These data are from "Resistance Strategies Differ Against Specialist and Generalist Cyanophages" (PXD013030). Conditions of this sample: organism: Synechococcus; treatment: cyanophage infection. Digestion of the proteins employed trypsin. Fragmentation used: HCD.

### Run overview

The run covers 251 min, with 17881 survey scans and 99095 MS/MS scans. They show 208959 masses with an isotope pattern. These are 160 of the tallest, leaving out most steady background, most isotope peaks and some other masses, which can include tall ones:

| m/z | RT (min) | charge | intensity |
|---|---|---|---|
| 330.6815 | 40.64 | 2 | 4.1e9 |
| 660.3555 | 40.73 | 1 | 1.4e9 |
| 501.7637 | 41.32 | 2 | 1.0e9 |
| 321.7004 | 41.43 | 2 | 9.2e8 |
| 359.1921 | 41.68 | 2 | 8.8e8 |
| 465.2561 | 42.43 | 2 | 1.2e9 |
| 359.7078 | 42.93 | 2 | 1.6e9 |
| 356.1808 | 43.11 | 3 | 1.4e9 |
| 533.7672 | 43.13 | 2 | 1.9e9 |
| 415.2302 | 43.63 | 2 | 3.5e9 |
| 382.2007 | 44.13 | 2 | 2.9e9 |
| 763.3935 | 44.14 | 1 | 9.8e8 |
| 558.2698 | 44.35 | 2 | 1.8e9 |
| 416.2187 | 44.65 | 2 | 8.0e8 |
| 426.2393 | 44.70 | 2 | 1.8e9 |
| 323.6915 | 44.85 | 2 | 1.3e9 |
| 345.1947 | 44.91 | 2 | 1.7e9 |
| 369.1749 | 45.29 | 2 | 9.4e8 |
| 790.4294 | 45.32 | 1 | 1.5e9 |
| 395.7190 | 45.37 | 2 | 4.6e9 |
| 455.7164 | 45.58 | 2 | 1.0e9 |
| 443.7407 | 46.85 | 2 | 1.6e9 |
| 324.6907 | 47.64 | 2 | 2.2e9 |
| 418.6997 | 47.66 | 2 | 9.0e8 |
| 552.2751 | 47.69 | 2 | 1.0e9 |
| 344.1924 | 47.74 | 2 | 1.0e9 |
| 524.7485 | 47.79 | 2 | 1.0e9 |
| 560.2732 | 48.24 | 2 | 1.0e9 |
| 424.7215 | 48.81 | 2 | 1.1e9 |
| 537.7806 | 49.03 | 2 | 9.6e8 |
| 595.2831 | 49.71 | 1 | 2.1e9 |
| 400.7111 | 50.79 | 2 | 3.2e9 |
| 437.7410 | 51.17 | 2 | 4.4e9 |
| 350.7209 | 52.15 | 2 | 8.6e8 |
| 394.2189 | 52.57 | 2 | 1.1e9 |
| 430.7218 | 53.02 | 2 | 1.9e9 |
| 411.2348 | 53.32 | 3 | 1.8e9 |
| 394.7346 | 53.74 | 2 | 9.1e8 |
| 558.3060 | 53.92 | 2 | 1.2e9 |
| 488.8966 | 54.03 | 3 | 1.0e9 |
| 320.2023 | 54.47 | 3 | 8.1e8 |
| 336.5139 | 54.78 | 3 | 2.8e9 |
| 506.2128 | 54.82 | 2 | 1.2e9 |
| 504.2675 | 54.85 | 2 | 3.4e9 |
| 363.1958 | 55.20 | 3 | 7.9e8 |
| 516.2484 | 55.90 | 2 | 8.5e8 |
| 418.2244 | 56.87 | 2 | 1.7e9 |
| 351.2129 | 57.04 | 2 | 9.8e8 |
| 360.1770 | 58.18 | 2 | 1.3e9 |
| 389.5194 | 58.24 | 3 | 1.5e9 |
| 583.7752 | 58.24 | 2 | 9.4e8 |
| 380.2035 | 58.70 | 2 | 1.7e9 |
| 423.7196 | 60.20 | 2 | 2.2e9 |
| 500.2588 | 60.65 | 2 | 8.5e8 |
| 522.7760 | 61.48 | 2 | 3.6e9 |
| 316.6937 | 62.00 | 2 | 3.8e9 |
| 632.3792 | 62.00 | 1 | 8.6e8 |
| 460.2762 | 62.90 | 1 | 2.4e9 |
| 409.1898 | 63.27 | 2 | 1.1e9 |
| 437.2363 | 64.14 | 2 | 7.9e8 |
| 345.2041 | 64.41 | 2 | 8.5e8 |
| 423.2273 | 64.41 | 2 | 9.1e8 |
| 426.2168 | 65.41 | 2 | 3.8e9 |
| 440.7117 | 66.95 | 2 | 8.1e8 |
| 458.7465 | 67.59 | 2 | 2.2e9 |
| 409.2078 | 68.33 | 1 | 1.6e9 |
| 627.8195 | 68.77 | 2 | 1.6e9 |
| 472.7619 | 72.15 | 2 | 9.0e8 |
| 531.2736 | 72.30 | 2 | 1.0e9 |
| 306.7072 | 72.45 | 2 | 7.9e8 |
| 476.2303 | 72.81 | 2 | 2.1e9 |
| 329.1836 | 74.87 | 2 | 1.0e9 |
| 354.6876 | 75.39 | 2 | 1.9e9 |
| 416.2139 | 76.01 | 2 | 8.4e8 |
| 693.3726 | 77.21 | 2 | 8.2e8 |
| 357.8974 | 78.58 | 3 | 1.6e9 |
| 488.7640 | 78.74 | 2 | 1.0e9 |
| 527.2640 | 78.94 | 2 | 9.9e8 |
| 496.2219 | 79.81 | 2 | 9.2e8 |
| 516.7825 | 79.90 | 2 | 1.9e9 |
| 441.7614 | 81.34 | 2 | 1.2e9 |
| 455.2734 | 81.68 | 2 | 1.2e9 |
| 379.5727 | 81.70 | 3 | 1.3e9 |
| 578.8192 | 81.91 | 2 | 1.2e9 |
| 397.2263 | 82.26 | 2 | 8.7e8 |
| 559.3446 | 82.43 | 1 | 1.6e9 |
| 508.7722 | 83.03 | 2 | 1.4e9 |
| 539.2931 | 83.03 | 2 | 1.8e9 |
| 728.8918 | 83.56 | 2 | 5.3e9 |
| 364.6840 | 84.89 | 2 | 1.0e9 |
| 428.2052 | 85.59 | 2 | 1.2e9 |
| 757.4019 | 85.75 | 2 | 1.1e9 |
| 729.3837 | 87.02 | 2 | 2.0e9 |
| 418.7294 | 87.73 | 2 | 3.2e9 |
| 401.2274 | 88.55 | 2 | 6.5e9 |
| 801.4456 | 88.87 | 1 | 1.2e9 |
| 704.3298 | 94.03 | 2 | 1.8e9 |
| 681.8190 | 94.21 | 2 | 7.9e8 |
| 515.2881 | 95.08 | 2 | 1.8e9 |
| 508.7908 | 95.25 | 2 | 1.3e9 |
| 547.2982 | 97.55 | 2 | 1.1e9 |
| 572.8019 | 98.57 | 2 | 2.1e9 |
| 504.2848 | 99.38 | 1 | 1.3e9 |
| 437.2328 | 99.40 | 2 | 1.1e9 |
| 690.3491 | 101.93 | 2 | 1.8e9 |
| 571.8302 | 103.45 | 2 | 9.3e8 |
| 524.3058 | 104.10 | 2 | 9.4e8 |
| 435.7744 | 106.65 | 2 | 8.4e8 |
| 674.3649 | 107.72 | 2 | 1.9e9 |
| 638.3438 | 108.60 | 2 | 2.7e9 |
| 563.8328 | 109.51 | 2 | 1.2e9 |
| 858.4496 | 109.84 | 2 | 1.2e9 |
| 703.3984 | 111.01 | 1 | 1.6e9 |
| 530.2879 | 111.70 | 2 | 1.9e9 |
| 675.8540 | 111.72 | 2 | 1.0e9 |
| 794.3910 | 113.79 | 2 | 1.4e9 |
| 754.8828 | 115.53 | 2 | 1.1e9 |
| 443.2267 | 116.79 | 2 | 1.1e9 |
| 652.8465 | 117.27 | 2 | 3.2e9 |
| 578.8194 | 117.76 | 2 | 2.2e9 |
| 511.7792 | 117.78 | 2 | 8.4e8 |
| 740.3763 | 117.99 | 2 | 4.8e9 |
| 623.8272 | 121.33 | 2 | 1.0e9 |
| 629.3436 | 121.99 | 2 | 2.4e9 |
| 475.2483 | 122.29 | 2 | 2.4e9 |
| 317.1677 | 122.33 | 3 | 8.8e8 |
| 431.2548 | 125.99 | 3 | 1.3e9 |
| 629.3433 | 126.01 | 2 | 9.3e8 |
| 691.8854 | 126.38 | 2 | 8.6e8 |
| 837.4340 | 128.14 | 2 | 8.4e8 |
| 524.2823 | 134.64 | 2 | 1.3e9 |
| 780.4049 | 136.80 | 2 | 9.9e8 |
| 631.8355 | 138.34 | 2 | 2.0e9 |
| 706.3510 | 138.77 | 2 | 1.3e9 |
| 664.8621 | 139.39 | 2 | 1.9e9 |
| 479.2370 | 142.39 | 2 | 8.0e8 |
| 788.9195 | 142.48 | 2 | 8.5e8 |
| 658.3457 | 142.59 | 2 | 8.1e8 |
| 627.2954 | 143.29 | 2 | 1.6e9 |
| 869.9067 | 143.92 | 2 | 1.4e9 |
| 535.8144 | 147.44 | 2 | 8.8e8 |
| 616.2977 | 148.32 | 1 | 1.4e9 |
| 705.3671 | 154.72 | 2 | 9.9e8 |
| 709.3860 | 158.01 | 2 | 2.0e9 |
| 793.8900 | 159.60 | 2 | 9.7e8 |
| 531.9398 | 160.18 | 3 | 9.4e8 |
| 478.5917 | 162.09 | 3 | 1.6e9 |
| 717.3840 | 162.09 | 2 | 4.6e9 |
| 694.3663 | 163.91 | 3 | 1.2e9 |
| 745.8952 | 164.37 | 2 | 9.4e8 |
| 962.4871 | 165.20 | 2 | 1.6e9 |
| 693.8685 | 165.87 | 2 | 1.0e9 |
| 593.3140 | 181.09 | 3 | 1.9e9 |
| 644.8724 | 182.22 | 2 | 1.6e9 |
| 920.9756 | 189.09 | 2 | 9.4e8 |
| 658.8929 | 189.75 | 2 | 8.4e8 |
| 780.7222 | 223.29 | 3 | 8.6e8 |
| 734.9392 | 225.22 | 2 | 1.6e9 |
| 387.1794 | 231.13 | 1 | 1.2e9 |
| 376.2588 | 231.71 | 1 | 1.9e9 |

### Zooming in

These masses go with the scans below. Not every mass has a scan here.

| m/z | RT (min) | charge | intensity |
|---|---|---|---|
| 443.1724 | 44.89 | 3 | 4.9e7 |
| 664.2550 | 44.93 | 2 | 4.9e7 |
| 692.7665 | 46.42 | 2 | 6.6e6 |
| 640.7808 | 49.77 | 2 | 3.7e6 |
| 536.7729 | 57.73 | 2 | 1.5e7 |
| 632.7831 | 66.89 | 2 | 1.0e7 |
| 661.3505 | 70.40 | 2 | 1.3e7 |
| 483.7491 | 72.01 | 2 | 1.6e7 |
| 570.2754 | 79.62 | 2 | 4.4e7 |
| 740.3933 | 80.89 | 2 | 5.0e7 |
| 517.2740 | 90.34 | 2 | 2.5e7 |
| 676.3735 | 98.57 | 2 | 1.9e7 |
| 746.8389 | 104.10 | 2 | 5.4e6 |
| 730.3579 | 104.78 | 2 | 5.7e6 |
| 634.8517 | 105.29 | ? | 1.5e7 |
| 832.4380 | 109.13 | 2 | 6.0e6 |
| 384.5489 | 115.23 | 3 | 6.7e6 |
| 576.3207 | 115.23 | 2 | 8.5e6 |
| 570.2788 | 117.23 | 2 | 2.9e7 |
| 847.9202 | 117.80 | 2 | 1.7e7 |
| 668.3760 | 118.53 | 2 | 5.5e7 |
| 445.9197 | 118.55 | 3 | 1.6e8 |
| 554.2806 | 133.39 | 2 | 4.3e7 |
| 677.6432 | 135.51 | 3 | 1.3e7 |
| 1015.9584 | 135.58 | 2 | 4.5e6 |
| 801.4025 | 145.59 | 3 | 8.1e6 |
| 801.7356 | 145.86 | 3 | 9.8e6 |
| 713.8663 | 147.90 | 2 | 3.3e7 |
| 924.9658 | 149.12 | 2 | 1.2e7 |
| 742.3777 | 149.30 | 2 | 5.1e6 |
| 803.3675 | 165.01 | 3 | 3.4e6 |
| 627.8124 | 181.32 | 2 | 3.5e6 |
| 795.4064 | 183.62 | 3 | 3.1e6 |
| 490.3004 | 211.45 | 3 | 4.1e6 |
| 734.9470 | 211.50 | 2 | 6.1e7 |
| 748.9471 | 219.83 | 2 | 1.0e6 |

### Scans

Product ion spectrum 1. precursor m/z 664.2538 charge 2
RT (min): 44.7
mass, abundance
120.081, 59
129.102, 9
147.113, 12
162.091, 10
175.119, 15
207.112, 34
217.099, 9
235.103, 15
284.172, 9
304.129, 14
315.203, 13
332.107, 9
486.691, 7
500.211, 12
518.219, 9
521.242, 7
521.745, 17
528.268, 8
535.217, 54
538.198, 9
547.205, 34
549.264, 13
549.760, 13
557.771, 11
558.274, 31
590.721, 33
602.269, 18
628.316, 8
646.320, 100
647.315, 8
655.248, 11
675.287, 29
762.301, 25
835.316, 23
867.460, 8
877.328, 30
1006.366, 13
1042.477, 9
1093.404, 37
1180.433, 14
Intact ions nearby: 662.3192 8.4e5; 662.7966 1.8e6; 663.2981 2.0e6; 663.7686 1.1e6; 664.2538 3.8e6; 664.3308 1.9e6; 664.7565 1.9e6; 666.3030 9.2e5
Best match: FSSEDC[+57.0215]GTC[+57.0215]HK
Chance of being right: 0.99
Fragment ions: 147.113 y1; 284.172 y2; 602.269 y5; 762.301 y6; 877.328 y7; 1006.366 y8; 1093.404 y9; 547.205 y9++; 1180.433 y10; 590.721 y10++; 129.102 y1-H2O; 538.198 y9-H2O++; 217.099 b2-H2O; 304.129 b3-H2O; 207.112 a2; 655.248 prec-H2O++; 332.107 internal SED; 120.081 imm. F

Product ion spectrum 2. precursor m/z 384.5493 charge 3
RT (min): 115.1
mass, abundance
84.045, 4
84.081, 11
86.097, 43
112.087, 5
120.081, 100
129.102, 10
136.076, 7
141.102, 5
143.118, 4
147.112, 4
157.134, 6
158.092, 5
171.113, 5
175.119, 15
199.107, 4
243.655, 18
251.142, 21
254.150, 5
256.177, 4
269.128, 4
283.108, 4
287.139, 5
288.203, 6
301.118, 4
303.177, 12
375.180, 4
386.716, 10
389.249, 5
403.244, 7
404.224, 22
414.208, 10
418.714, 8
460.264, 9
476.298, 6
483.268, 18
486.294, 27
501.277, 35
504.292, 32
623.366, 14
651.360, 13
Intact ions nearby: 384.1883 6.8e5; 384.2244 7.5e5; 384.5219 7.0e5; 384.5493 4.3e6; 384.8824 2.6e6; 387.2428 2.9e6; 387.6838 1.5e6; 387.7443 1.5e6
Best match: RVFTFPTAGR
Chance of being right: 0.99
Fragment ions: 175.119 y1; 303.177 y3; 404.224 y4; 501.277 y5; 251.142 y5++; 256.177 b2; 403.244 b3; 504.292 b4; 651.360 b5; 158.092 y1-NH3; 483.268 y5-H2O; 120.081 b2-NH3++; 476.298 a4; 623.366 a5; 171.113 internal PT-CO; 199.107 internal PT; 112.087 imm. R-NH3

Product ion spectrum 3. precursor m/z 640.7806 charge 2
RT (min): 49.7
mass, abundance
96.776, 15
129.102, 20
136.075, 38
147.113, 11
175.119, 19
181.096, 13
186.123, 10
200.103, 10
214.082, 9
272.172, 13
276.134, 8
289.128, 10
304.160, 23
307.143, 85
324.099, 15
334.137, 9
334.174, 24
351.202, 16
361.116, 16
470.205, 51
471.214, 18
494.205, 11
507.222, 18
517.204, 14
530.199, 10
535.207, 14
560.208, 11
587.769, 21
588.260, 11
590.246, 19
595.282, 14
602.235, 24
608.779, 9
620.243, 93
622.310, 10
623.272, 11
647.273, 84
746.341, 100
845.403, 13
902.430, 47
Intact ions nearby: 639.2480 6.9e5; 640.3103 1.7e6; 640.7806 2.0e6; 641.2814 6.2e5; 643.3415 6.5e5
Best match: SGSM[+15.9949]GVVGGNDER
Chance of being right: 0.99
Fragment ions: 175.119 y1; 304.160 y2; 590.246 y5; 647.273 y6; 746.341 y7; 845.403 y8; 902.430 y9; 588.260 y12-H2O++; 214.082 b3-H2O; 361.116 b4-H2O; 517.204 b6-H2O; 608.779 prec-CH4SO++

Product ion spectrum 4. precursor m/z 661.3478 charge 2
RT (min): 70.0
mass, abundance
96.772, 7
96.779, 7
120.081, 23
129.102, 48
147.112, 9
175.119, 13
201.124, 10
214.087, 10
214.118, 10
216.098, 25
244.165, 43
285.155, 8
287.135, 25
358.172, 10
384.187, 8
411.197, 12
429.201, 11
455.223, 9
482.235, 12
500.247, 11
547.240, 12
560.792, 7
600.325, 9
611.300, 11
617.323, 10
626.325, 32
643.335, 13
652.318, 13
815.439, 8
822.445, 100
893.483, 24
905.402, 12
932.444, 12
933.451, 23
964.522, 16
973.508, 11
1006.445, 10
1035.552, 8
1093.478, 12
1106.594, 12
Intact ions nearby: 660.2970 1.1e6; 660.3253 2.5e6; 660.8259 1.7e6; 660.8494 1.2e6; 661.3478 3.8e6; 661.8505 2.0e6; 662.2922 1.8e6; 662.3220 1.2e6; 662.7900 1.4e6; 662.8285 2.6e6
Best match: SQAAAAPVPPQER
Chance of being right: 0.99
Fragment ions: 175.119 y1; 626.325 y5; 822.445 y7; 893.483 y8; 964.522 y9; 1035.552 y10; 1106.594 y11; 216.098 b2; 287.135 b3; 358.172 b4; 500.247 b6; 411.197 b5-H2O; 482.235 b6-H2O; 214.118 internal AAA; 285.155 internal AAAA

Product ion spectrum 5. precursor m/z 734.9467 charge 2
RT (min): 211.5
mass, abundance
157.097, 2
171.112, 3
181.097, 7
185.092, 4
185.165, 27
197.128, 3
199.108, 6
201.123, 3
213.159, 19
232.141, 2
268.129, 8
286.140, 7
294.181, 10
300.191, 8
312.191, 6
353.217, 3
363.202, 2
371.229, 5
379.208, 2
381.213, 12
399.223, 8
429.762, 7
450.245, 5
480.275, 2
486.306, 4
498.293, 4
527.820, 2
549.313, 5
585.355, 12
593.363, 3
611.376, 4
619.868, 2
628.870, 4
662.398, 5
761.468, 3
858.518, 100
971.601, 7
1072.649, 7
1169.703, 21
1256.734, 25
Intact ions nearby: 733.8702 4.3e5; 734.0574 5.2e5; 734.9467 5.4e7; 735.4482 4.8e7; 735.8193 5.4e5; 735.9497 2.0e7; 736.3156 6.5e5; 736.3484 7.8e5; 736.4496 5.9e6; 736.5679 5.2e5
Best match: VISPTLPVIVAFGR
Chance of being right: 0.99
Fragment ions: 232.141 y2; 379.208 y3; 450.245 y4; 549.313 y5; 662.398 y6; 761.468 y7; 858.518 y8; 429.762 y8++; 971.601 y9; 486.306 y9++; 1072.649 y10; 1169.703 y11; 585.355 y11++; 1256.734 y12; 628.870 y12++; 213.159 b2; 300.191 b3; 498.293 b5; 611.376 b6; 527.820 y10-H2O++; 619.868 y12-H2O++; 593.363 b6-H2O; 185.165 a2; 157.097 internal SP-CO; 171.112 internal VA; 181.097 internal PT-H2O; 185.092 internal SP; 197.128 internal PV; 199.108 internal PT; 201.123 internal IS; 268.129 internal SPT-H2O; 286.140 internal SPT; 294.181 internal PTL-H2O; 312.191 internal PTL; 399.223 internal ISPT

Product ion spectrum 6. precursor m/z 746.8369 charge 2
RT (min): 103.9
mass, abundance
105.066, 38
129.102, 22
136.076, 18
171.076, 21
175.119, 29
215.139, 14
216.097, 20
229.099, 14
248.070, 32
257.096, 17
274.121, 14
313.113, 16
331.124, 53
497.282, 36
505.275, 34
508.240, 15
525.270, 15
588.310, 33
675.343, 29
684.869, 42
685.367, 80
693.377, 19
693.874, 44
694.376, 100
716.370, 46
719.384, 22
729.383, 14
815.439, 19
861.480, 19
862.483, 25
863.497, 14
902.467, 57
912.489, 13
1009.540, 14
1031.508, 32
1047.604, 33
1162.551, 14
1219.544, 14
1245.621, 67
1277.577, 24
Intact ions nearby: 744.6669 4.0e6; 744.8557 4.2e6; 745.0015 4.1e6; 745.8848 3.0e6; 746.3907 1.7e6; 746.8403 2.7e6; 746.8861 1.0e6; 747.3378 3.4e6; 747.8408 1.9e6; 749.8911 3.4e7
Best match: LC[+57.0215]YGQMNEPPGAR
Chance of being right: 0.60
Fragment ions: 175.119 y1; 497.282 y5; 1219.544 y11; 274.121 b2; 136.076 imm. Y

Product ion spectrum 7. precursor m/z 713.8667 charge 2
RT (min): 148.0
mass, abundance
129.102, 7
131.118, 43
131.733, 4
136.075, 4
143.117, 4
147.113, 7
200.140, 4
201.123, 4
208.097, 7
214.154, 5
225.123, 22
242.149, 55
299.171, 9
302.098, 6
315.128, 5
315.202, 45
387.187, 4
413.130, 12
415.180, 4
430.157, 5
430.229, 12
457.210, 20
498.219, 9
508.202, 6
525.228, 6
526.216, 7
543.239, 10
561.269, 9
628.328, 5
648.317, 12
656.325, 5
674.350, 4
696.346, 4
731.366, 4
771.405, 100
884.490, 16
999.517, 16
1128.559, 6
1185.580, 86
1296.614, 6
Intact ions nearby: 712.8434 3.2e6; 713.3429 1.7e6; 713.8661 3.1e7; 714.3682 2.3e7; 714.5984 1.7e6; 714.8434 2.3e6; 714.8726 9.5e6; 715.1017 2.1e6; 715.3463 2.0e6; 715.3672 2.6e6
Best match: LQGEDIPLMDPAK
Chance of being right: 0.99
Fragment ions: 147.113 y1; 315.202 y3; 430.229 y4; 561.269 y5; 674.350 y6; 771.405 y7; 884.490 y8; 999.517 y9; 1128.559 y10; 1185.580 y11; 242.149 b2; 299.171 b3; 543.239 b5; 656.325 b6; 129.102 y1-H2O; 200.140 y2-H2O; 201.123 y2-NH3; 1296.614 y12-NH3; 648.317 y12-H2O++; 225.123 b2-NH3; 525.228 b5-H2O; 526.216 b5-NH3; 214.154 a2; 628.328 a6; 302.098 internal GED; 315.128 internal QGE; 415.180 internal GEDI; 430.157 internal QGED; 457.210 internal PLMD

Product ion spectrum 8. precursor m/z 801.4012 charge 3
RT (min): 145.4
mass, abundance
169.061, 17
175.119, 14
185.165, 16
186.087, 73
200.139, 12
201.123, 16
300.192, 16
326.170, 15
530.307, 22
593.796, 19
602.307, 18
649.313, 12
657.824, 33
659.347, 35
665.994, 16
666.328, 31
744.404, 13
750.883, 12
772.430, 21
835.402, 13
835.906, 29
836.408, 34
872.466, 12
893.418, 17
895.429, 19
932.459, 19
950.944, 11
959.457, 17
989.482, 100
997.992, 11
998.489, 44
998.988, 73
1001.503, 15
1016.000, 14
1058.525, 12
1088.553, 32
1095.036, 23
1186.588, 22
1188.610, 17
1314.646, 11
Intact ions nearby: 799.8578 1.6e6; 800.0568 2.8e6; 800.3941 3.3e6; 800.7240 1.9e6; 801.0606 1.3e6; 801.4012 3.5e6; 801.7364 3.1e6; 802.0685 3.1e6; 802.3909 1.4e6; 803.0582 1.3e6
Best match: PTIRFEQEGQQVGC[+57.0215]IEGANLR
Chance of being right: 0.99
Fragment ions: 175.119 y1; 530.307 y5; 659.347 y6; 772.430 y7; 932.459 y8; 989.482 y9; 1088.553 y10; 744.404 b6; 872.466 b7; 1001.503 b8; 1058.525 b9; 1186.588 b10; 593.796 b10++; 1314.646 b11; 657.824 b11++; 649.313 b11-NH3++; 186.087 internal GQ

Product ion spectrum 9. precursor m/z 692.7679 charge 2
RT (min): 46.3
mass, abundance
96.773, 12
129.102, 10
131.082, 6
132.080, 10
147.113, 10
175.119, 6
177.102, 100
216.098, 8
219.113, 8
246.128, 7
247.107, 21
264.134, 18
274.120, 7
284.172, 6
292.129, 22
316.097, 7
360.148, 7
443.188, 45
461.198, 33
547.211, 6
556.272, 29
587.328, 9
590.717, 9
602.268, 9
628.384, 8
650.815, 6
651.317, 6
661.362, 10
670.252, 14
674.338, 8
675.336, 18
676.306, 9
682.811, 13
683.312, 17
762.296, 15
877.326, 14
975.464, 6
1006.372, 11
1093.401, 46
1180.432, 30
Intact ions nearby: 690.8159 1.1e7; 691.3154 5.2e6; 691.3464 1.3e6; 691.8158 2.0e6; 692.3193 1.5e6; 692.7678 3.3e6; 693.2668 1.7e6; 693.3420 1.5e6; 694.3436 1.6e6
Relative to scan 1, this peptide measures about 57.03 Da heavier. The peaks in common include scan 1's y5, y6, y7, y8, y9, y9++, y10 and y10++.
Best match: [+57.0215]-FSSEDC[+57.0215]GTC[+57.0215]HK
Chance of being right: 0.75
Fragment ions: 147.113 y1; 284.172 y2; 602.268 y5; 762.296 y6; 877.326 y7; 1006.372 y8; 1093.401 y9; 547.211 y9++; 1180.432 y10; 590.717 y10++; 292.129 b2; 129.102 y1-H2O; 274.120 b2-H2O; 177.102 a1; 264.134 a2

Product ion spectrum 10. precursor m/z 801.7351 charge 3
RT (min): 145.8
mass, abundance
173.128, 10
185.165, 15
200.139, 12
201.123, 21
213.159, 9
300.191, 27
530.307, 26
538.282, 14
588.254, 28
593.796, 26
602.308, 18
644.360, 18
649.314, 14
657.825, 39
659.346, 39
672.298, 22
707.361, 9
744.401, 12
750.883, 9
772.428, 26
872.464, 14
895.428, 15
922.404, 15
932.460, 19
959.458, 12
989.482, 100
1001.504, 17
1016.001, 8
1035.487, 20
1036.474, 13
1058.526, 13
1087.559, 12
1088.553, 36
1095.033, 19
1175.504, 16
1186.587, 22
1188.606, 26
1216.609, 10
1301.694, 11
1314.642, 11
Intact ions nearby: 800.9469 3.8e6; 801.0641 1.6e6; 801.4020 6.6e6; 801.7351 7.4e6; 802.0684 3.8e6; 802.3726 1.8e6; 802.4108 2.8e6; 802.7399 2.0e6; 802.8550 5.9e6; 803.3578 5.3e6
Best match: PTIRFEQEGQQVGC[+57.0215]IEGANLR with an M+1 precursor
Chance of being right: 0.99
Fragment ions: 530.307 y5; 659.346 y6; 772.428 y7; 932.460 y8; 989.482 y9; 1088.553 y10; 1216.609 y11; 744.401 b6; 872.464 b7; 1001.504 b8; 1058.526 b9; 1186.587 b10; 593.796 b10++; 1314.642 b11; 657.825 b11++; 707.361 b12++; 649.314 b11-NH3++

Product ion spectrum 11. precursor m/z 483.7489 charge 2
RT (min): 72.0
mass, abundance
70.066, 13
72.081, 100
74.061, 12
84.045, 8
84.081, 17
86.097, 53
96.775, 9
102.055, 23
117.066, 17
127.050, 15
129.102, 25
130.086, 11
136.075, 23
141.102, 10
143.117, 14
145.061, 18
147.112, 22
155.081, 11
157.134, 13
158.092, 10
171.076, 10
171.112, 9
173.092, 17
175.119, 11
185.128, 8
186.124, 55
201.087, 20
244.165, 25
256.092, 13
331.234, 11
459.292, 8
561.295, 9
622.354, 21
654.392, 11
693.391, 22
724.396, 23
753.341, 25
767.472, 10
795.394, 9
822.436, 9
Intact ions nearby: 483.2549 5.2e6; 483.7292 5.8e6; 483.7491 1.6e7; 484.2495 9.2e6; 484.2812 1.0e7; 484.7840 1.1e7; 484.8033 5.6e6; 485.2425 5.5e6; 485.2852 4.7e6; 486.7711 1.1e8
Best match: GSEAYQALK
Chance of being right: 0.99
Fragment ions: 147.112 y1; 331.234 y3; 459.292 y4; 622.354 y5; 693.391 y6; 822.436 y7; 145.061 b2; 129.102 y1-H2O; 130.086 y1-NH3; 127.050 b2-H2O; 256.092 b3-H2O; 117.066 a2; 84.045 imm. E-H2O; 84.081 imm. K-NH3; 86.097 imm. L/I; 102.055 imm. E; 136.075 imm. Y

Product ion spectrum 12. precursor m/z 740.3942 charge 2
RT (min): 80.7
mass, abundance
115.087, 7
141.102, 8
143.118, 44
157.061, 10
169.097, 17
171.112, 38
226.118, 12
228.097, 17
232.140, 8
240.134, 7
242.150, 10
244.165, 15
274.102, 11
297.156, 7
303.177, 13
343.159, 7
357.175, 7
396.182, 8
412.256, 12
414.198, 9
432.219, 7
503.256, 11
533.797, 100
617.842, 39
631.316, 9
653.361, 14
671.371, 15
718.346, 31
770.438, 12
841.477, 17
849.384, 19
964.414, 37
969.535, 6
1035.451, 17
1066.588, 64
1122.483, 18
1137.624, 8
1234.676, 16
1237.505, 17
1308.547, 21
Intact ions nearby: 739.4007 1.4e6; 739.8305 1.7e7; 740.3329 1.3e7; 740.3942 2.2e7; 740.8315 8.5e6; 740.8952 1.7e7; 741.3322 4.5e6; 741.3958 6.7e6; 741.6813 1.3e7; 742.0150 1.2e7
Best match: SSAPAPQAVTSAPAPK
Chance of being right: 0.99
Fragment ions: 244.165 y2; 412.256 y4; 671.371 y7; 770.438 y8; 841.477 y9; 969.535 y10; 1066.588 y11; 533.797 y11++; 1137.624 y12; 1234.676 y13; 617.842 y13++; 653.361 y14++; 343.159 b4; 414.198 b5; 157.061 b2-H2O; 228.097 b3-H2O; 141.102 internal AP-CO; 143.118 internal AV-CO; 169.097 internal AP; 171.112 internal AV; 226.118 internal PQ; 240.134 internal APA; 297.156 internal APQ; 357.175 internal TSAP

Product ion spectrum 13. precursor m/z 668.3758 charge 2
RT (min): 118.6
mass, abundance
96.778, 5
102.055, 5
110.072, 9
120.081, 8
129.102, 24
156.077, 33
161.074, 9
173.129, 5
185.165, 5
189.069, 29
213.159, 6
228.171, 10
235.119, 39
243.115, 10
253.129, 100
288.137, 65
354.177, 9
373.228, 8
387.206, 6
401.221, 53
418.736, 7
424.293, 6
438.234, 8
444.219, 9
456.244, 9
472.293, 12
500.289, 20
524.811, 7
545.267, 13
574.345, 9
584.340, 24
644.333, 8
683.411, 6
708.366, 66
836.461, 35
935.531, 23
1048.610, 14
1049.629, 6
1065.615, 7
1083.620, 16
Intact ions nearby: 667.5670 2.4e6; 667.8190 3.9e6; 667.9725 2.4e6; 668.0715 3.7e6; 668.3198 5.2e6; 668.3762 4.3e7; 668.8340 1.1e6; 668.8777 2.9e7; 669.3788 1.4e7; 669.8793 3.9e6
Best match: GMVLVKPGSITPH
Chance of being right: 0.99
Fragment ions: 156.077 y1; 253.129 y2; 354.177 y3; 708.366 y7; 836.461 y8; 418.736 y8++; 935.531 y9; 1048.610 y10; 524.811 y10++; 574.345 y11++; 189.069 b2; 288.137 b3; 401.221 b4; 500.289 b5; 1083.620 b11; 235.119 y2-H2O; 1065.615 b11-H2O; 161.074 a2; 373.228 a4; 472.293 a5; 185.165 internal VL-CO; 213.159 internal VL; 228.171 internal VK; 456.244 internal PGSIT; 110.072 imm. H

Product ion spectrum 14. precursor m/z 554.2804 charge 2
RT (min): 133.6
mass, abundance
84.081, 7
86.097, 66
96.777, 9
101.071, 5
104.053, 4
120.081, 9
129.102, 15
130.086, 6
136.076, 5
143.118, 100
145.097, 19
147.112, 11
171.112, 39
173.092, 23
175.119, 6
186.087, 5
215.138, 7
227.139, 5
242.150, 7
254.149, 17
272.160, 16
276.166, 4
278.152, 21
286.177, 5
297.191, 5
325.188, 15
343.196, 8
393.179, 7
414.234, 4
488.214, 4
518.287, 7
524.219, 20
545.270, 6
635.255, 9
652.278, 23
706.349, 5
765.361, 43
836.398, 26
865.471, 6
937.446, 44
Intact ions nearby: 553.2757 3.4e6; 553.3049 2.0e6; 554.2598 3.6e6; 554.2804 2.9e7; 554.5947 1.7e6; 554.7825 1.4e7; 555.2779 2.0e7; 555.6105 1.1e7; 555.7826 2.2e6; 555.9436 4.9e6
Best match: GITALQMDMK
Chance of being right: 0.99
Fragment ions: 147.112 y1; 278.152 y2; 393.179 y3; 524.219 y4; 652.278 y5; 765.361 y6; 836.398 y7; 937.446 y8; 171.112 b2; 272.160 b3; 343.196 b4; 129.102 y1-H2O; 130.086 y1-NH3; 635.255 y5-NH3; 254.149 b3-H2O; 325.188 b4-H2O; 143.118 a2; 545.270 prec-H2O++; 145.097 internal TA-CO; 173.092 internal TA; 215.138 internal IT; 242.150 internal LQ; 286.177 internal ITA; 414.234 internal TALQ; 488.214 internal LQMD; 84.081 imm. K-NH3; 86.097 imm. L/I; 101.071 imm. Q; 104.053 imm. M

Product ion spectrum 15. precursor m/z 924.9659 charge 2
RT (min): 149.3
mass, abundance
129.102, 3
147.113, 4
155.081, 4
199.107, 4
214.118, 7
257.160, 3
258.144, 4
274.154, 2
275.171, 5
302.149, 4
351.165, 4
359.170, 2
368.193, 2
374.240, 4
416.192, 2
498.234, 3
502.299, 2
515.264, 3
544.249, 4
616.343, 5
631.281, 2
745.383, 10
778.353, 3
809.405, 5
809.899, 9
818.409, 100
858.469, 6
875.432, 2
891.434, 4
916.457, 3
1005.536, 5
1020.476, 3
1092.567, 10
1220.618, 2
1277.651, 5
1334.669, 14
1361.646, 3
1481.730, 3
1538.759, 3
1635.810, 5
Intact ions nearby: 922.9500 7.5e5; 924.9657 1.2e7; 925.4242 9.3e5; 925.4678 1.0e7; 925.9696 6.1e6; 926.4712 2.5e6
Best match: VNPGFGGQSFIENQVQK
Chance of being right: 0.99
Fragment ions: 147.113 y1; 275.171 y2; 374.240 y3; 502.299 y4; 616.343 y5; 745.383 y6; 858.469 y7; 1005.536 y8; 1092.567 y9; 1220.618 y10; 1277.651 y11; 1334.669 y12; 1481.730 y13; 1538.759 y14; 1635.810 y15; 818.409 y15++; 875.432 y16++; 214.118 b2; 368.193 b4; 515.264 b5; 129.102 y1-H2O; 257.160 y2-H2O; 258.144 y2-NH3; 809.405 y15-H2O++; 809.899 y15-NH3++; 351.165 b4-NH3; 498.234 b5-NH3; 916.457 prec-NH3++; 155.081 internal PG; 302.149 internal PGF; 359.170 internal PGFG; 416.192 internal NPGF; 544.249 internal PGFGGQ

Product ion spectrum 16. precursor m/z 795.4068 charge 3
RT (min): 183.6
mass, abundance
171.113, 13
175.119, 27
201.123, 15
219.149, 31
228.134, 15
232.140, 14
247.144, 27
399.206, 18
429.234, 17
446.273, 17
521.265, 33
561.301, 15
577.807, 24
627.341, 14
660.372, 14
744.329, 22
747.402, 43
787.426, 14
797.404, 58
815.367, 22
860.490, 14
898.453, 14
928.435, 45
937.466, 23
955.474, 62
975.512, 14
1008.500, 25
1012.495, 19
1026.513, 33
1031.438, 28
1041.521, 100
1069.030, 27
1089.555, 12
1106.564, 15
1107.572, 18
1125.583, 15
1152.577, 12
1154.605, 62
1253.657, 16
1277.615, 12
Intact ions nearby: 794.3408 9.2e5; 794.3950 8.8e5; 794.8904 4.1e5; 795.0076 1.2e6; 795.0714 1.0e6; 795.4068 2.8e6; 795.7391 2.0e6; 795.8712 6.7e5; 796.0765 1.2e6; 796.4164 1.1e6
Best match: VFLN[+0.9840]GRDGFVSTNDLSVDGLTR with an M+1 precursor
Chance of being right: 0.90
Fragment ions: 175.119 y1; 446.273 y4; 561.301 y5; 660.372 y6; 747.402 y7; 860.490 y8; 975.512 y9; 1089.555 y10; 1012.495 y19++; 1069.030 y20++; 247.144 b2; 1106.564 b10; 219.149 a2; 1107.572 b10 M+1

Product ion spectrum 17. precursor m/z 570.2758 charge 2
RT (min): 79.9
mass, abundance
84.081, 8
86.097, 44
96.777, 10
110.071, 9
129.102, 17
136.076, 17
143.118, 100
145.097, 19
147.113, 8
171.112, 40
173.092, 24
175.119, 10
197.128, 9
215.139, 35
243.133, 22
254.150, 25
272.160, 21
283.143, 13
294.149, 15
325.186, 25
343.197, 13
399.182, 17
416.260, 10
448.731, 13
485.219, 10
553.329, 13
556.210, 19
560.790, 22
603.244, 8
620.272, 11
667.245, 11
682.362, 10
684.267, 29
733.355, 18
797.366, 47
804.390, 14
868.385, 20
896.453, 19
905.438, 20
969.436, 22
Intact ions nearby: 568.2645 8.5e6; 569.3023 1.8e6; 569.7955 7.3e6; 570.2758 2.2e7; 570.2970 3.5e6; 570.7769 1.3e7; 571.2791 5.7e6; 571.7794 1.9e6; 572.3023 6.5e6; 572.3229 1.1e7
Compared with scan 14, the neutral mass is about 31.99 Da heavier. Recurring here: that scan's b2, b3, b4 and y1. Shifted by that mass: that scan's y4 to 556.210, y5 to 684.267, y7 to 868.385, y8 to 969.436.
Best match: GITALQM[+15.9949]DM[+15.9949]K
Chance of being right: 0.99
Fragment ions: 147.113 y1; 294.149 y2; 556.210 y4; 684.267 y5; 399.182 y6++; 868.385 y7; 969.436 y8; 485.219 y8++; 171.112 b2; 272.160 b3; 343.197 b4; 129.102 y1-H2O; 620.272 y5-CH4SO; 667.245 y5-NH3; 733.355 y6-CH4SO; 804.390 y7-CH4SO; 905.438 y8-CH4SO; 254.150 b3-H2O; 325.186 b4-H2O; 143.118 a2; 145.097 internal TA-CO; 173.092 internal TA; 197.128 internal IT-H2O; 215.139 internal IT; 84.081 imm. K-NH3; 86.097 imm. L/I

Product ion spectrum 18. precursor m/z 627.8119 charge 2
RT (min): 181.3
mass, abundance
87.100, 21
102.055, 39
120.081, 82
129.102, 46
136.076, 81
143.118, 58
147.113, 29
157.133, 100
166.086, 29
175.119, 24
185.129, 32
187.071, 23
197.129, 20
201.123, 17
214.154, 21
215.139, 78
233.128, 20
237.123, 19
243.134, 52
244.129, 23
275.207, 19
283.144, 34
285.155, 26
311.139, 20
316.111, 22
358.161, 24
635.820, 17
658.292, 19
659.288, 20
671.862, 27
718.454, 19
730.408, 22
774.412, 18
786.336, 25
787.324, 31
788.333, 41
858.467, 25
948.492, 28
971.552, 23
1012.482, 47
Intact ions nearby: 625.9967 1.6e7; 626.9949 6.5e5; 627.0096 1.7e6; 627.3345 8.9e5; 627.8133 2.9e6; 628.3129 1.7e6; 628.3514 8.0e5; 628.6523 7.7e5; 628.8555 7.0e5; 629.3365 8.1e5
Best match: LEDIRFPM[+15.9949]AF
Chance of being right: 0.95
Fragment ions: 166.086 y1; 237.123 y2; 1012.482 y8; 243.134 b2; 358.161 b3; 774.412 b6; 948.492 y8-CH4SO; 215.139 a2; 102.055 imm. E; 120.081 imm. F

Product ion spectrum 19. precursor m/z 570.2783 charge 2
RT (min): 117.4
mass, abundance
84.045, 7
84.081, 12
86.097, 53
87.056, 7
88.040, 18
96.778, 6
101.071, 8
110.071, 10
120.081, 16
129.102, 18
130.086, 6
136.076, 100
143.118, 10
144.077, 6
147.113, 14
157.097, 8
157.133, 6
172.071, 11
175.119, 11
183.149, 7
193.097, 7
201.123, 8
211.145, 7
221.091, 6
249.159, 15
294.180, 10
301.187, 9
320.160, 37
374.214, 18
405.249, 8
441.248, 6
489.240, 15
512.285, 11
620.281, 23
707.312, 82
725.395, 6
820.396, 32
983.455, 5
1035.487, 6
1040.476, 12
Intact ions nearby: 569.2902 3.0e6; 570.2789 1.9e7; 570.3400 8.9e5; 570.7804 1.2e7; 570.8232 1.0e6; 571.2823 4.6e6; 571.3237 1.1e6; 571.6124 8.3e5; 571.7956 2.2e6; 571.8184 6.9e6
Best match: NGDQNVAFFK
Chance of being right: 0.90
Fragment ions: 147.113 y1; 294.180 y2; 441.248 y3; 512.285 y4; 725.395 y6; 172.071 b2; 129.102 y1-H2O; 130.086 y1-NH3; 87.056 a1; 144.077 a2; 84.045 imm. Q-NH3; 84.081 imm. K-NH3; 88.040 imm. D; 101.071 imm. Q; 120.081 imm. F

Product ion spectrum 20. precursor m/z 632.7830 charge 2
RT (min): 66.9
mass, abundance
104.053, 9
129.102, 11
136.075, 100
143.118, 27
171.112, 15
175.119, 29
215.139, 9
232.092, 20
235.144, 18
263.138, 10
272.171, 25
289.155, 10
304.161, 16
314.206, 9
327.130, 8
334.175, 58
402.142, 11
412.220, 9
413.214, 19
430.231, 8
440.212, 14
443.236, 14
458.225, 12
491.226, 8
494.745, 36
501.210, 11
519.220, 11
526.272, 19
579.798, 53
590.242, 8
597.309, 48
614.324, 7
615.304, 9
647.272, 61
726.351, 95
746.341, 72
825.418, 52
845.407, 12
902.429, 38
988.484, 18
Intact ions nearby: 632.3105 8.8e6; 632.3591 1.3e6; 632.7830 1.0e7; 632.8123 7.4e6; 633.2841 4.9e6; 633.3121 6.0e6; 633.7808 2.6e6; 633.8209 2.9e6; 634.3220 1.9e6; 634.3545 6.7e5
Relative to scan 3, this peptide measures about 16.00 Da lighter. Shared peaks include scan 3's y1, y2, y6, y7, y8 and y9.
Best match: SGSMGVVGGNDER
Chance of being right: 0.99
Fragment ions: 175.119 y1; 304.161 y2; 647.272 y6; 746.341 y7; 845.407 y8; 902.429 y9; 232.092 b3; 519.220 b6; 402.142 b5-H2O; 501.210 b6-H2O; 491.226 a6; 104.053 imm. M

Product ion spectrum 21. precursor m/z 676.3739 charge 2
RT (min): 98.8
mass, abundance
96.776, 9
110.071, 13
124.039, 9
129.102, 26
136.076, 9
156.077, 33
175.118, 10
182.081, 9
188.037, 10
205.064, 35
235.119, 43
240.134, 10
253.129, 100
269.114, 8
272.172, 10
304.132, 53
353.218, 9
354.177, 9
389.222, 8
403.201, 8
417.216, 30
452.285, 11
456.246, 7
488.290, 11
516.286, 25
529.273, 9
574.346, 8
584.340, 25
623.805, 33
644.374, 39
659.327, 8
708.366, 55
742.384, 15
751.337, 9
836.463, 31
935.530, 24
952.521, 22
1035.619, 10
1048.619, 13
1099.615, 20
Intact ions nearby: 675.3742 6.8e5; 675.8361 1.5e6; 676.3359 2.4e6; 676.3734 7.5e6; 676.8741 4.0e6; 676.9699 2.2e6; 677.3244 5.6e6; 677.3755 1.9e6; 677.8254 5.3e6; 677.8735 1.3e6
Compared with scan 13, this peptide measures about 16.00 Da heavier. Recurring here: that scan's y1, y2, y3, y7, y8, y9, y10 and y11++. Moved by the same mass: that scan's b2 to 205.064, b3 to 304.132, b4 to 417.216, b5 to 516.286, b11 to 1099.615.
Best match: GM[+15.9949]VLVKPGSITPH
Chance of being right: 0.99
Fragment ions: 156.077 y1; 253.129 y2; 354.177 y3; 708.366 y7; 836.463 y8; 935.530 y9; 1048.619 y10; 574.346 y11++; 205.064 b2; 304.132 b3; 417.216 b4; 516.286 b5; 644.374 b6; 1099.615 b11; 235.119 y2-H2O; 240.134 b3-CH4SO; 353.218 b4-CH4SO; 452.285 b5-CH4SO; 1035.619 b11-CH4SO; 389.222 a4; 488.290 a5; 456.246 internal PGSIT; 110.071 imm. H

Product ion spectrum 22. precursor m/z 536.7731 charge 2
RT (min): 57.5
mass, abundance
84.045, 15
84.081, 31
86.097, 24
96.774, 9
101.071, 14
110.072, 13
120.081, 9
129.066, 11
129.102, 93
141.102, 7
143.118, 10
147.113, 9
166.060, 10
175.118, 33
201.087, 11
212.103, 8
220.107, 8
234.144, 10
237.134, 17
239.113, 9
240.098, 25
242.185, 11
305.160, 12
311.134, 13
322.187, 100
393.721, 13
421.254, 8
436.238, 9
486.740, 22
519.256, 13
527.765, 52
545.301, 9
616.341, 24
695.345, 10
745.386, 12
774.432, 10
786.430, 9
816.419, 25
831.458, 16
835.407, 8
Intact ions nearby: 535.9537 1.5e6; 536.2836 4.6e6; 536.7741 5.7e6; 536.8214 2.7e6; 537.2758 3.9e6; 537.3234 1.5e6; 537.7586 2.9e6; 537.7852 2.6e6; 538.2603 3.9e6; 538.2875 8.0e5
Best match: QQAEAELQR
Chance of being right: 0.99
Fragment ions: 175.118 y1; 545.301 y4; 616.341 y5; 745.386 y6; 816.419 y7; 239.113 b2-H2O; 240.098 b2-NH3; 311.134 b3-NH3; 101.071 a1; 527.765 prec-H2O++; 84.045 imm. E-H2O; 86.097 imm. L/I

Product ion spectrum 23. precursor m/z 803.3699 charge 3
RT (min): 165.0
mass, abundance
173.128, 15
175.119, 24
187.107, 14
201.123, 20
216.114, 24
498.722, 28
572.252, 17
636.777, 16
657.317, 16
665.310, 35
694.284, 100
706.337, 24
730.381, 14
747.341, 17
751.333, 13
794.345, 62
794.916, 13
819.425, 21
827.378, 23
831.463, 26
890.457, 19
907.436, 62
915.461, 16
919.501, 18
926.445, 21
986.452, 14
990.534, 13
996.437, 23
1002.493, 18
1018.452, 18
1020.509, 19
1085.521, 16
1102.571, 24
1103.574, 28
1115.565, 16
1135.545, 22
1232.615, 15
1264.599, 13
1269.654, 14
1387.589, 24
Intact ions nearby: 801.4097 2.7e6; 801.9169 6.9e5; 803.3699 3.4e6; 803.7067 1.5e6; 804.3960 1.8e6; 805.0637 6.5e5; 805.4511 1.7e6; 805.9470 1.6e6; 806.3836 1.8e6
Best match: DRHITDEEFEDILESDTSQK with an M+1 precursor
Chance of being right: 0.90
Fragment ions: 665.310 y6; 794.345 y7; 907.436 y8; 1020.509 y9; 1135.545 y10; 1264.599 y11; 706.337 y12++; 996.437 b8; 498.722 b8++; 572.252 b9++; 636.777 b10++; 1387.589 b11; 694.284 b11++; 1002.493 y9-H2O

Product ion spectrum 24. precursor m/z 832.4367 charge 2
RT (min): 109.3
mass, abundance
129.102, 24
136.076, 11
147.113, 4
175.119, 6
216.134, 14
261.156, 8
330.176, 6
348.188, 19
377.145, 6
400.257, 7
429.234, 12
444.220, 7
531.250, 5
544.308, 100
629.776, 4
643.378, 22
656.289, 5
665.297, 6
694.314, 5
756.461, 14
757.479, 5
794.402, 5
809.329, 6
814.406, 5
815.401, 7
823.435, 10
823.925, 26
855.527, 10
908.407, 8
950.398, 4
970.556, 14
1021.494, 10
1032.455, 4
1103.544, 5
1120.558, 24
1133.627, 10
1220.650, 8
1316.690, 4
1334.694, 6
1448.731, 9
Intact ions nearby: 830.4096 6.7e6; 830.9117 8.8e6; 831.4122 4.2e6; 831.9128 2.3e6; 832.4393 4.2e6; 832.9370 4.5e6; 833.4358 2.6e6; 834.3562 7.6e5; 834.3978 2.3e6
Best match: SKNNSYDVIVPVSGGK
Chance of being right: 0.99
Fragment ions: 147.113 y1; 261.156 y3; 348.188 y4; 544.308 y6; 643.378 y7; 756.461 y8; 855.527 y9; 970.556 y10; 1133.627 y11; 1220.650 y12; 1334.694 y13; 1448.731 y14; 216.134 b2; 330.176 b3; 444.220 b4; 531.250 b5; 694.314 b6; 908.407 b8; 1021.494 b9; 1120.558 b10; 1316.690 b12; 129.102 y1-H2O; 1103.544 b10-NH3; 823.435 prec-H2O++; 823.925 prec-NH3++; 136.076 imm. Y

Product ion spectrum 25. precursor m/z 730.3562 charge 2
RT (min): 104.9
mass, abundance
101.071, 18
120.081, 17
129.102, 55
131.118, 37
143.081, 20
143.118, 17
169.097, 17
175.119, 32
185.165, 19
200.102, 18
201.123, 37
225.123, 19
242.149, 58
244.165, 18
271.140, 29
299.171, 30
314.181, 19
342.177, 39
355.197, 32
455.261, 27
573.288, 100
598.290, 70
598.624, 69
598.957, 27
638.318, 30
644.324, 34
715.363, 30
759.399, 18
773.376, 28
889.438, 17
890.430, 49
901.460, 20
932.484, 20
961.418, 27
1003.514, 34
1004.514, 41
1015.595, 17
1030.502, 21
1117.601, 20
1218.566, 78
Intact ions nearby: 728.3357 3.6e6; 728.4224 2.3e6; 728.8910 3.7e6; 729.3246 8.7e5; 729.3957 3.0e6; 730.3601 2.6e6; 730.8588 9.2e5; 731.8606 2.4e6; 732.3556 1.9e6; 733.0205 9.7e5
Best match: LQGMESVAAPEKEA
Chance of being right: 0.99
Fragment ions: 573.288 y5; 644.324 y6; 715.363 y7; 901.460 y9; 1030.502 y10; 1218.566 y12; 242.149 b2; 299.171 b3; 225.123 b2-NH3; 355.197 internal PEK; 101.071 imm. Q

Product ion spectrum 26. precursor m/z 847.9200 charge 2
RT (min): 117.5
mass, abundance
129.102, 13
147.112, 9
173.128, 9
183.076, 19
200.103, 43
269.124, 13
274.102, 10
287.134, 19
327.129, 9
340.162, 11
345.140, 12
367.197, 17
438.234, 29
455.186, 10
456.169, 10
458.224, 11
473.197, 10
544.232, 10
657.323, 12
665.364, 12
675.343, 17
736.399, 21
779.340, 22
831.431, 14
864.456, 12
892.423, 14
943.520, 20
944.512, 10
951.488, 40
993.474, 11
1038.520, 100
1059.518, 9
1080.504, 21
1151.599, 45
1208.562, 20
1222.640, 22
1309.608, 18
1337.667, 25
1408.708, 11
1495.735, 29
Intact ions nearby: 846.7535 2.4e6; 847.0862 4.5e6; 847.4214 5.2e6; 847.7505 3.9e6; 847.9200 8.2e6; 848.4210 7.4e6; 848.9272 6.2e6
Best match: AQSADALSSQANIAGYK
Chance of being right: 0.99
Fragment ions: 147.112 y1; 367.197 y3; 438.234 y4; 665.364 y6; 736.399 y7; 864.456 y8; 951.488 y9; 1038.520 y10; 1151.599 y11; 1222.640 y12; 1337.667 y13; 1408.708 y14; 1495.735 y15; 200.103 b2; 287.134 b3; 473.197 b5; 544.232 b6; 657.323 b7; 129.102 y1-H2O; 183.076 b2-NH3; 269.124 b3-H2O; 340.162 b4-H2O; 455.186 b5-H2O; 456.169 b5-NH3; 274.102 internal SAD; 345.140 internal SADA
Another precursor seems to contribute: DKGSGKEQSISITGASTLSDSEVDK/3 at m/z 847.08, with 779.340 y7; 892.423 y8; 993.474 y9; 1080.504 y10; 1208.562 y12; 1309.608 y13

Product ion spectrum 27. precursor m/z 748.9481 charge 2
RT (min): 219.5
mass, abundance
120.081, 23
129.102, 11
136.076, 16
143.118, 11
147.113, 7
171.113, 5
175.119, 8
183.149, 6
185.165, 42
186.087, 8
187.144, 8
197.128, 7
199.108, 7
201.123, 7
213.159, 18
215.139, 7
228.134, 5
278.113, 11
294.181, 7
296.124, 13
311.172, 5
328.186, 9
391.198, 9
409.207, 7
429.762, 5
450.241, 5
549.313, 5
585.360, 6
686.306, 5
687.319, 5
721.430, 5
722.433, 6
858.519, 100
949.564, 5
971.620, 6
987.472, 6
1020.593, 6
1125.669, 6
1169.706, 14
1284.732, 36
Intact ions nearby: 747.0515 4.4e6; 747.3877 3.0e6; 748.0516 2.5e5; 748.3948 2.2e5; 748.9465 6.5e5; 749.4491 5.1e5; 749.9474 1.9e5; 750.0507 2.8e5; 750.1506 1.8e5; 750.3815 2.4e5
Relative to scan 5, this peptide measures about 28.00 Da heavier. The peaks in common include that scan's b2, y4, y5, y8, y8++, y11 and y11++. Moved by the same mass: that scan's b3 to 328.186, y12 to 1284.732.
Best match: VIS[+27.9949]PTLPVIVAFGR
Chance of being right: 0.90
Fragment ions: 175.119 y1; 450.241 y4; 549.313 y5; 858.519 y8; 429.762 y8++; 1169.706 y11; 585.360 y11++; 1284.732 y12; 213.159 b2; 328.186 b3; 185.165 a2; 143.118 internal VA-CO; 171.113 internal VA; 187.144 internal TL-CO; 197.128 internal PV; 199.108 internal PT; 215.139 internal TL; 120.081 imm. F

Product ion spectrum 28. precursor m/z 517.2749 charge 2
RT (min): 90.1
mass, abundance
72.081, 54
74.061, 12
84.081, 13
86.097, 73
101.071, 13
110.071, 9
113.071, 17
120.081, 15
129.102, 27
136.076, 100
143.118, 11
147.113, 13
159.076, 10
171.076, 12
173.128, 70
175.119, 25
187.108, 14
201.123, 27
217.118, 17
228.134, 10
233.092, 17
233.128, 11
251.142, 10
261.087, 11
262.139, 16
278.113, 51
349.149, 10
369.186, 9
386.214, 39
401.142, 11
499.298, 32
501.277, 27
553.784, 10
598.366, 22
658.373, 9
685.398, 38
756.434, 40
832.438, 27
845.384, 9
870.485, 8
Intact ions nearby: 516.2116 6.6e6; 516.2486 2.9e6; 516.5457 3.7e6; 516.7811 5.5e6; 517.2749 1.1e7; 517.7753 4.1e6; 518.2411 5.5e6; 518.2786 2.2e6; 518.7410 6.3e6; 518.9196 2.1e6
Best match: YNASVIPNR
Chance of being right: 0.99
Fragment ions: 175.119 y1; 386.214 y3; 499.298 y4; 598.366 y5; 685.398 y6; 756.434 y7; 870.485 y8; 278.113 b2; 349.149 b3; 369.186 y3-NH3; 261.087 b2-NH3; 159.076 internal AS; 187.108 internal SV; 72.081 imm. V; 86.097 imm. L/I; 136.076 imm. Y

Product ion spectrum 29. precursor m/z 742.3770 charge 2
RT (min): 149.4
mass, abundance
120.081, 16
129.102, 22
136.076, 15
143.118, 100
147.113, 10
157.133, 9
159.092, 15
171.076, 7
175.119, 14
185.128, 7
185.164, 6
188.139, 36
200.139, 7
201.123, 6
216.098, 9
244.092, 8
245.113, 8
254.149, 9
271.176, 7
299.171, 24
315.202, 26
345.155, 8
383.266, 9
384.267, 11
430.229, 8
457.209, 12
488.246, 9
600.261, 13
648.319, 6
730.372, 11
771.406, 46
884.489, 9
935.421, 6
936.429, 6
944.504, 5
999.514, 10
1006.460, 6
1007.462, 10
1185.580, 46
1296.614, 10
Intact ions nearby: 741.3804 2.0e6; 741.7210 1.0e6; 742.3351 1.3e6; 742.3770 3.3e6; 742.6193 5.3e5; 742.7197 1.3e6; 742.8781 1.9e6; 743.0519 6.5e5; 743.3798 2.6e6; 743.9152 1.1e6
Against scan 7, this peptide measures about 57.02 Da heavier. Shared peaks include scan 7's y1, y3, y4, y7, y8, y9 and y11. Shifted by that mass: scan 7's b2 to 299.171, b5 to 600.261.
Best match: [+57.0215]-LQGEDIPLMDPAK
Chance of being right: 0.75
Fragment ions: 147.113 y1; 315.202 y3; 430.229 y4; 771.406 y7; 884.489 y8; 999.514 y9; 1185.580 y11; 299.171 b2; 600.261 b5; 129.102 y1-H2O; 200.139 y2-H2O; 201.123 y2-NH3; 1296.614 y12-NH3; 648.319 y12-H2O++; 143.118 a1; 271.176 a2; 457.209 internal PLMD

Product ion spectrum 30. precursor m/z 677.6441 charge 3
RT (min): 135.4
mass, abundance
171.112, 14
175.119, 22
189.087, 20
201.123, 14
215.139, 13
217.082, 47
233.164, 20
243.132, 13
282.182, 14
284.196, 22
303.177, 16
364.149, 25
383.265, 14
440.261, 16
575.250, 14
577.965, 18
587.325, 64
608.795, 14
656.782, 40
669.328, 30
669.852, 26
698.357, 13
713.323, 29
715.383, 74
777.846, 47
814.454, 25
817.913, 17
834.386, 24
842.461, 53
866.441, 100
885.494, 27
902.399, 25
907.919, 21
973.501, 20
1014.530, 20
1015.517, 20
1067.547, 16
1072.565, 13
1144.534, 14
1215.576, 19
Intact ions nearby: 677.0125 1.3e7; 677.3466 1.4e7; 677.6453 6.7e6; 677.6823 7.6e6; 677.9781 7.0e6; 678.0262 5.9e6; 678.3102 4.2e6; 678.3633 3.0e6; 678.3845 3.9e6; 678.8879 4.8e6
Best match: SEFIEIYC[+57.0215]DQGKEEAGR
Chance of being right: 0.99
Fragment ions: 175.119 y1; 303.177 y3; 575.250 y10++; 656.782 y11++; 713.323 y12++; 777.846 y13++; 834.386 y14++; 907.919 y15++; 217.082 b2; 364.149 b3; 189.087 a2

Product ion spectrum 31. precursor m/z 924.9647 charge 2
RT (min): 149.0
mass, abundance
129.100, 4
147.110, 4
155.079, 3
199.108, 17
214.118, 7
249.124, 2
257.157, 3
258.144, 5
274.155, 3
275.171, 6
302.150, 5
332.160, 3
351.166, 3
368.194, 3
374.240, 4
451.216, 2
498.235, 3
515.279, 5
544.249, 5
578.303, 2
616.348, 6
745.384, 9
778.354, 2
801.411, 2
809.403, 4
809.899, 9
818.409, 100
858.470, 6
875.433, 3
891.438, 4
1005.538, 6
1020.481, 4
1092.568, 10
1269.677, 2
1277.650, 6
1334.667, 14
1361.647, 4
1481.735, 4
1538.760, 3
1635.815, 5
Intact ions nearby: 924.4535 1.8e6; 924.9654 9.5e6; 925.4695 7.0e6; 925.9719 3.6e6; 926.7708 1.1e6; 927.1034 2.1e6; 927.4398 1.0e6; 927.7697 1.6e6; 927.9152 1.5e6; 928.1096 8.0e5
Same precursor as scan 15 and at about the same time. The peaks in common include that scan's y9, y11, y12, y13, y14, y15, y15++ and y16++.
Best match: VNPGFGGQSFIENQVQK
Chance of being right: 0.99
Fragment ions: 275.171 y2; 374.240 y3; 616.348 y5; 745.384 y6; 858.470 y7; 1005.538 y8; 1092.568 y9; 1277.650 y11; 1334.667 y12; 1481.735 y13; 1538.760 y14; 1635.815 y15; 818.409 y15++; 875.433 y16++; 214.118 b2; 368.194 b4; 258.144 y2-NH3; 809.403 y15-H2O++; 809.899 y15-NH3++; 351.166 b4-NH3; 498.235 b5-NH3; 302.150 internal PGF; 544.249 internal PGFGGQ

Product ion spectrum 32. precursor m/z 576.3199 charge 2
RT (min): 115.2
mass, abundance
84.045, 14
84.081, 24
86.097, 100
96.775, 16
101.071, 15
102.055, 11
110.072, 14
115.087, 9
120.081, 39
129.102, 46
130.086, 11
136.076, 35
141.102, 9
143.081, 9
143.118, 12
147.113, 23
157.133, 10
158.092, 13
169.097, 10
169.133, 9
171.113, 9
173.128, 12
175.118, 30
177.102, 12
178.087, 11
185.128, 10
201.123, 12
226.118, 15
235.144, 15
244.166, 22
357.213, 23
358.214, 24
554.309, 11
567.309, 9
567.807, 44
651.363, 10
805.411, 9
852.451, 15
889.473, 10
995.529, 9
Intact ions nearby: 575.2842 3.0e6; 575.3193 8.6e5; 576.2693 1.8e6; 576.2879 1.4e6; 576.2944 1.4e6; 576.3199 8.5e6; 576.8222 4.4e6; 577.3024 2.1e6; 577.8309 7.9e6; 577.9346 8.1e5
Best match: RVFTFPTAGR
Chance of being right: 0.90
Fragment ions: 175.118 y1; 995.529 y9; 651.363 b5; 158.092 y1-NH3; 567.309 prec-H2O++; 567.807 prec-NH3++; 120.081 imm. F

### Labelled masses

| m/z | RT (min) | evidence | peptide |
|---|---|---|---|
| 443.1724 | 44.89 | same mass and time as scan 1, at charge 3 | FSSEDC[+57.0215]GTC[+57.0215]HK |
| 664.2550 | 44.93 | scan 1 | FSSEDC[+57.0215]GTC[+57.0215]HK |
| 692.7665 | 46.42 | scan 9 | [+57.0215]-FSSEDC[+57.0215]GTC[+57.0215]HK (uncertain) |
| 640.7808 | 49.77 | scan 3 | SGSM[+15.9949]GVVGGNDER |
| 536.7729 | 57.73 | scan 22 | QQAEAELQR |
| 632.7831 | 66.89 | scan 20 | SGSMGVVGGNDER |
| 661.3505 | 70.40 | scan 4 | SQAAAAPVPPQER |
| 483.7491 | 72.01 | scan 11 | GSEAYQALK |
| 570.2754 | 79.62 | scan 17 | GITALQM[+15.9949]DM[+15.9949]K |
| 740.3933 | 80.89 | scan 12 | SSAPAPQAVTSAPAPK |
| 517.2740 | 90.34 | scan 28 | YNASVIPNR |
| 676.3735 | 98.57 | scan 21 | GM[+15.9949]VLVKPGSITPH |
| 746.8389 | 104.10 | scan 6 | LC[+57.0215]YGQMNEPPGAR (uncertain) |
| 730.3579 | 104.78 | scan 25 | LQGMESVAAPEKEA |
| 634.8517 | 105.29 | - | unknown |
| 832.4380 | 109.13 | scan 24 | SKNNSYDVIVPVSGGK |
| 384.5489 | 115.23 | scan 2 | RVFTFPTAGR |
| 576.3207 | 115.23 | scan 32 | RVFTFPTAGR |
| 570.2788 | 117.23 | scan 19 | NGDQNVAFFK |
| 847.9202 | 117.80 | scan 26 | AQSADALSSQANIAGYK |
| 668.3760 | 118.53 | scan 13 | GMVLVKPGSITPH |
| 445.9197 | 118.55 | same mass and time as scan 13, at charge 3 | GMVLVKPGSITPH |
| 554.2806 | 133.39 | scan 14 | GITALQMDMK |
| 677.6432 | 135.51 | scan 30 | SEFIEIYC[+57.0215]DQGKEEAGR |
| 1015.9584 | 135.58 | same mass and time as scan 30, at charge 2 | SEFIEIYC[+57.0215]DQGKEEAGR |
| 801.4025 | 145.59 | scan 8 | PTIRFEQEGQQVGC[+57.0215]IEGANLR |
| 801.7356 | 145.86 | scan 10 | PTIRFEQEGQQVGC[+57.0215]IEGANLR with an M+1 precursor |
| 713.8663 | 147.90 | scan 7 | LQGEDIPLMDPAK |
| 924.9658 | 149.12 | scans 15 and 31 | VNPGFGGQSFIENQVQK |
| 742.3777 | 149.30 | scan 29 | [+57.0215]-LQGEDIPLMDPAK (uncertain) |
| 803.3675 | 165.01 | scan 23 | DRHITDEEFEDILESDTSQK with an M+1 precursor |
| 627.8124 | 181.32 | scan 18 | LEDIRFPM[+15.9949]AF |
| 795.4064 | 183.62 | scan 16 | VFLN[+0.9840]GRDGFVSTNDLSVDGLTR with an M+1 precursor |
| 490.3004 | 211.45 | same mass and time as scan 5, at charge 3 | VISPTLPVIVAFGR |
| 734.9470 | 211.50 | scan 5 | VISPTLPVIVAFGR |
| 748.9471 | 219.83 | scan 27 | VIS[+27.9949]PTLPVIVAFGR |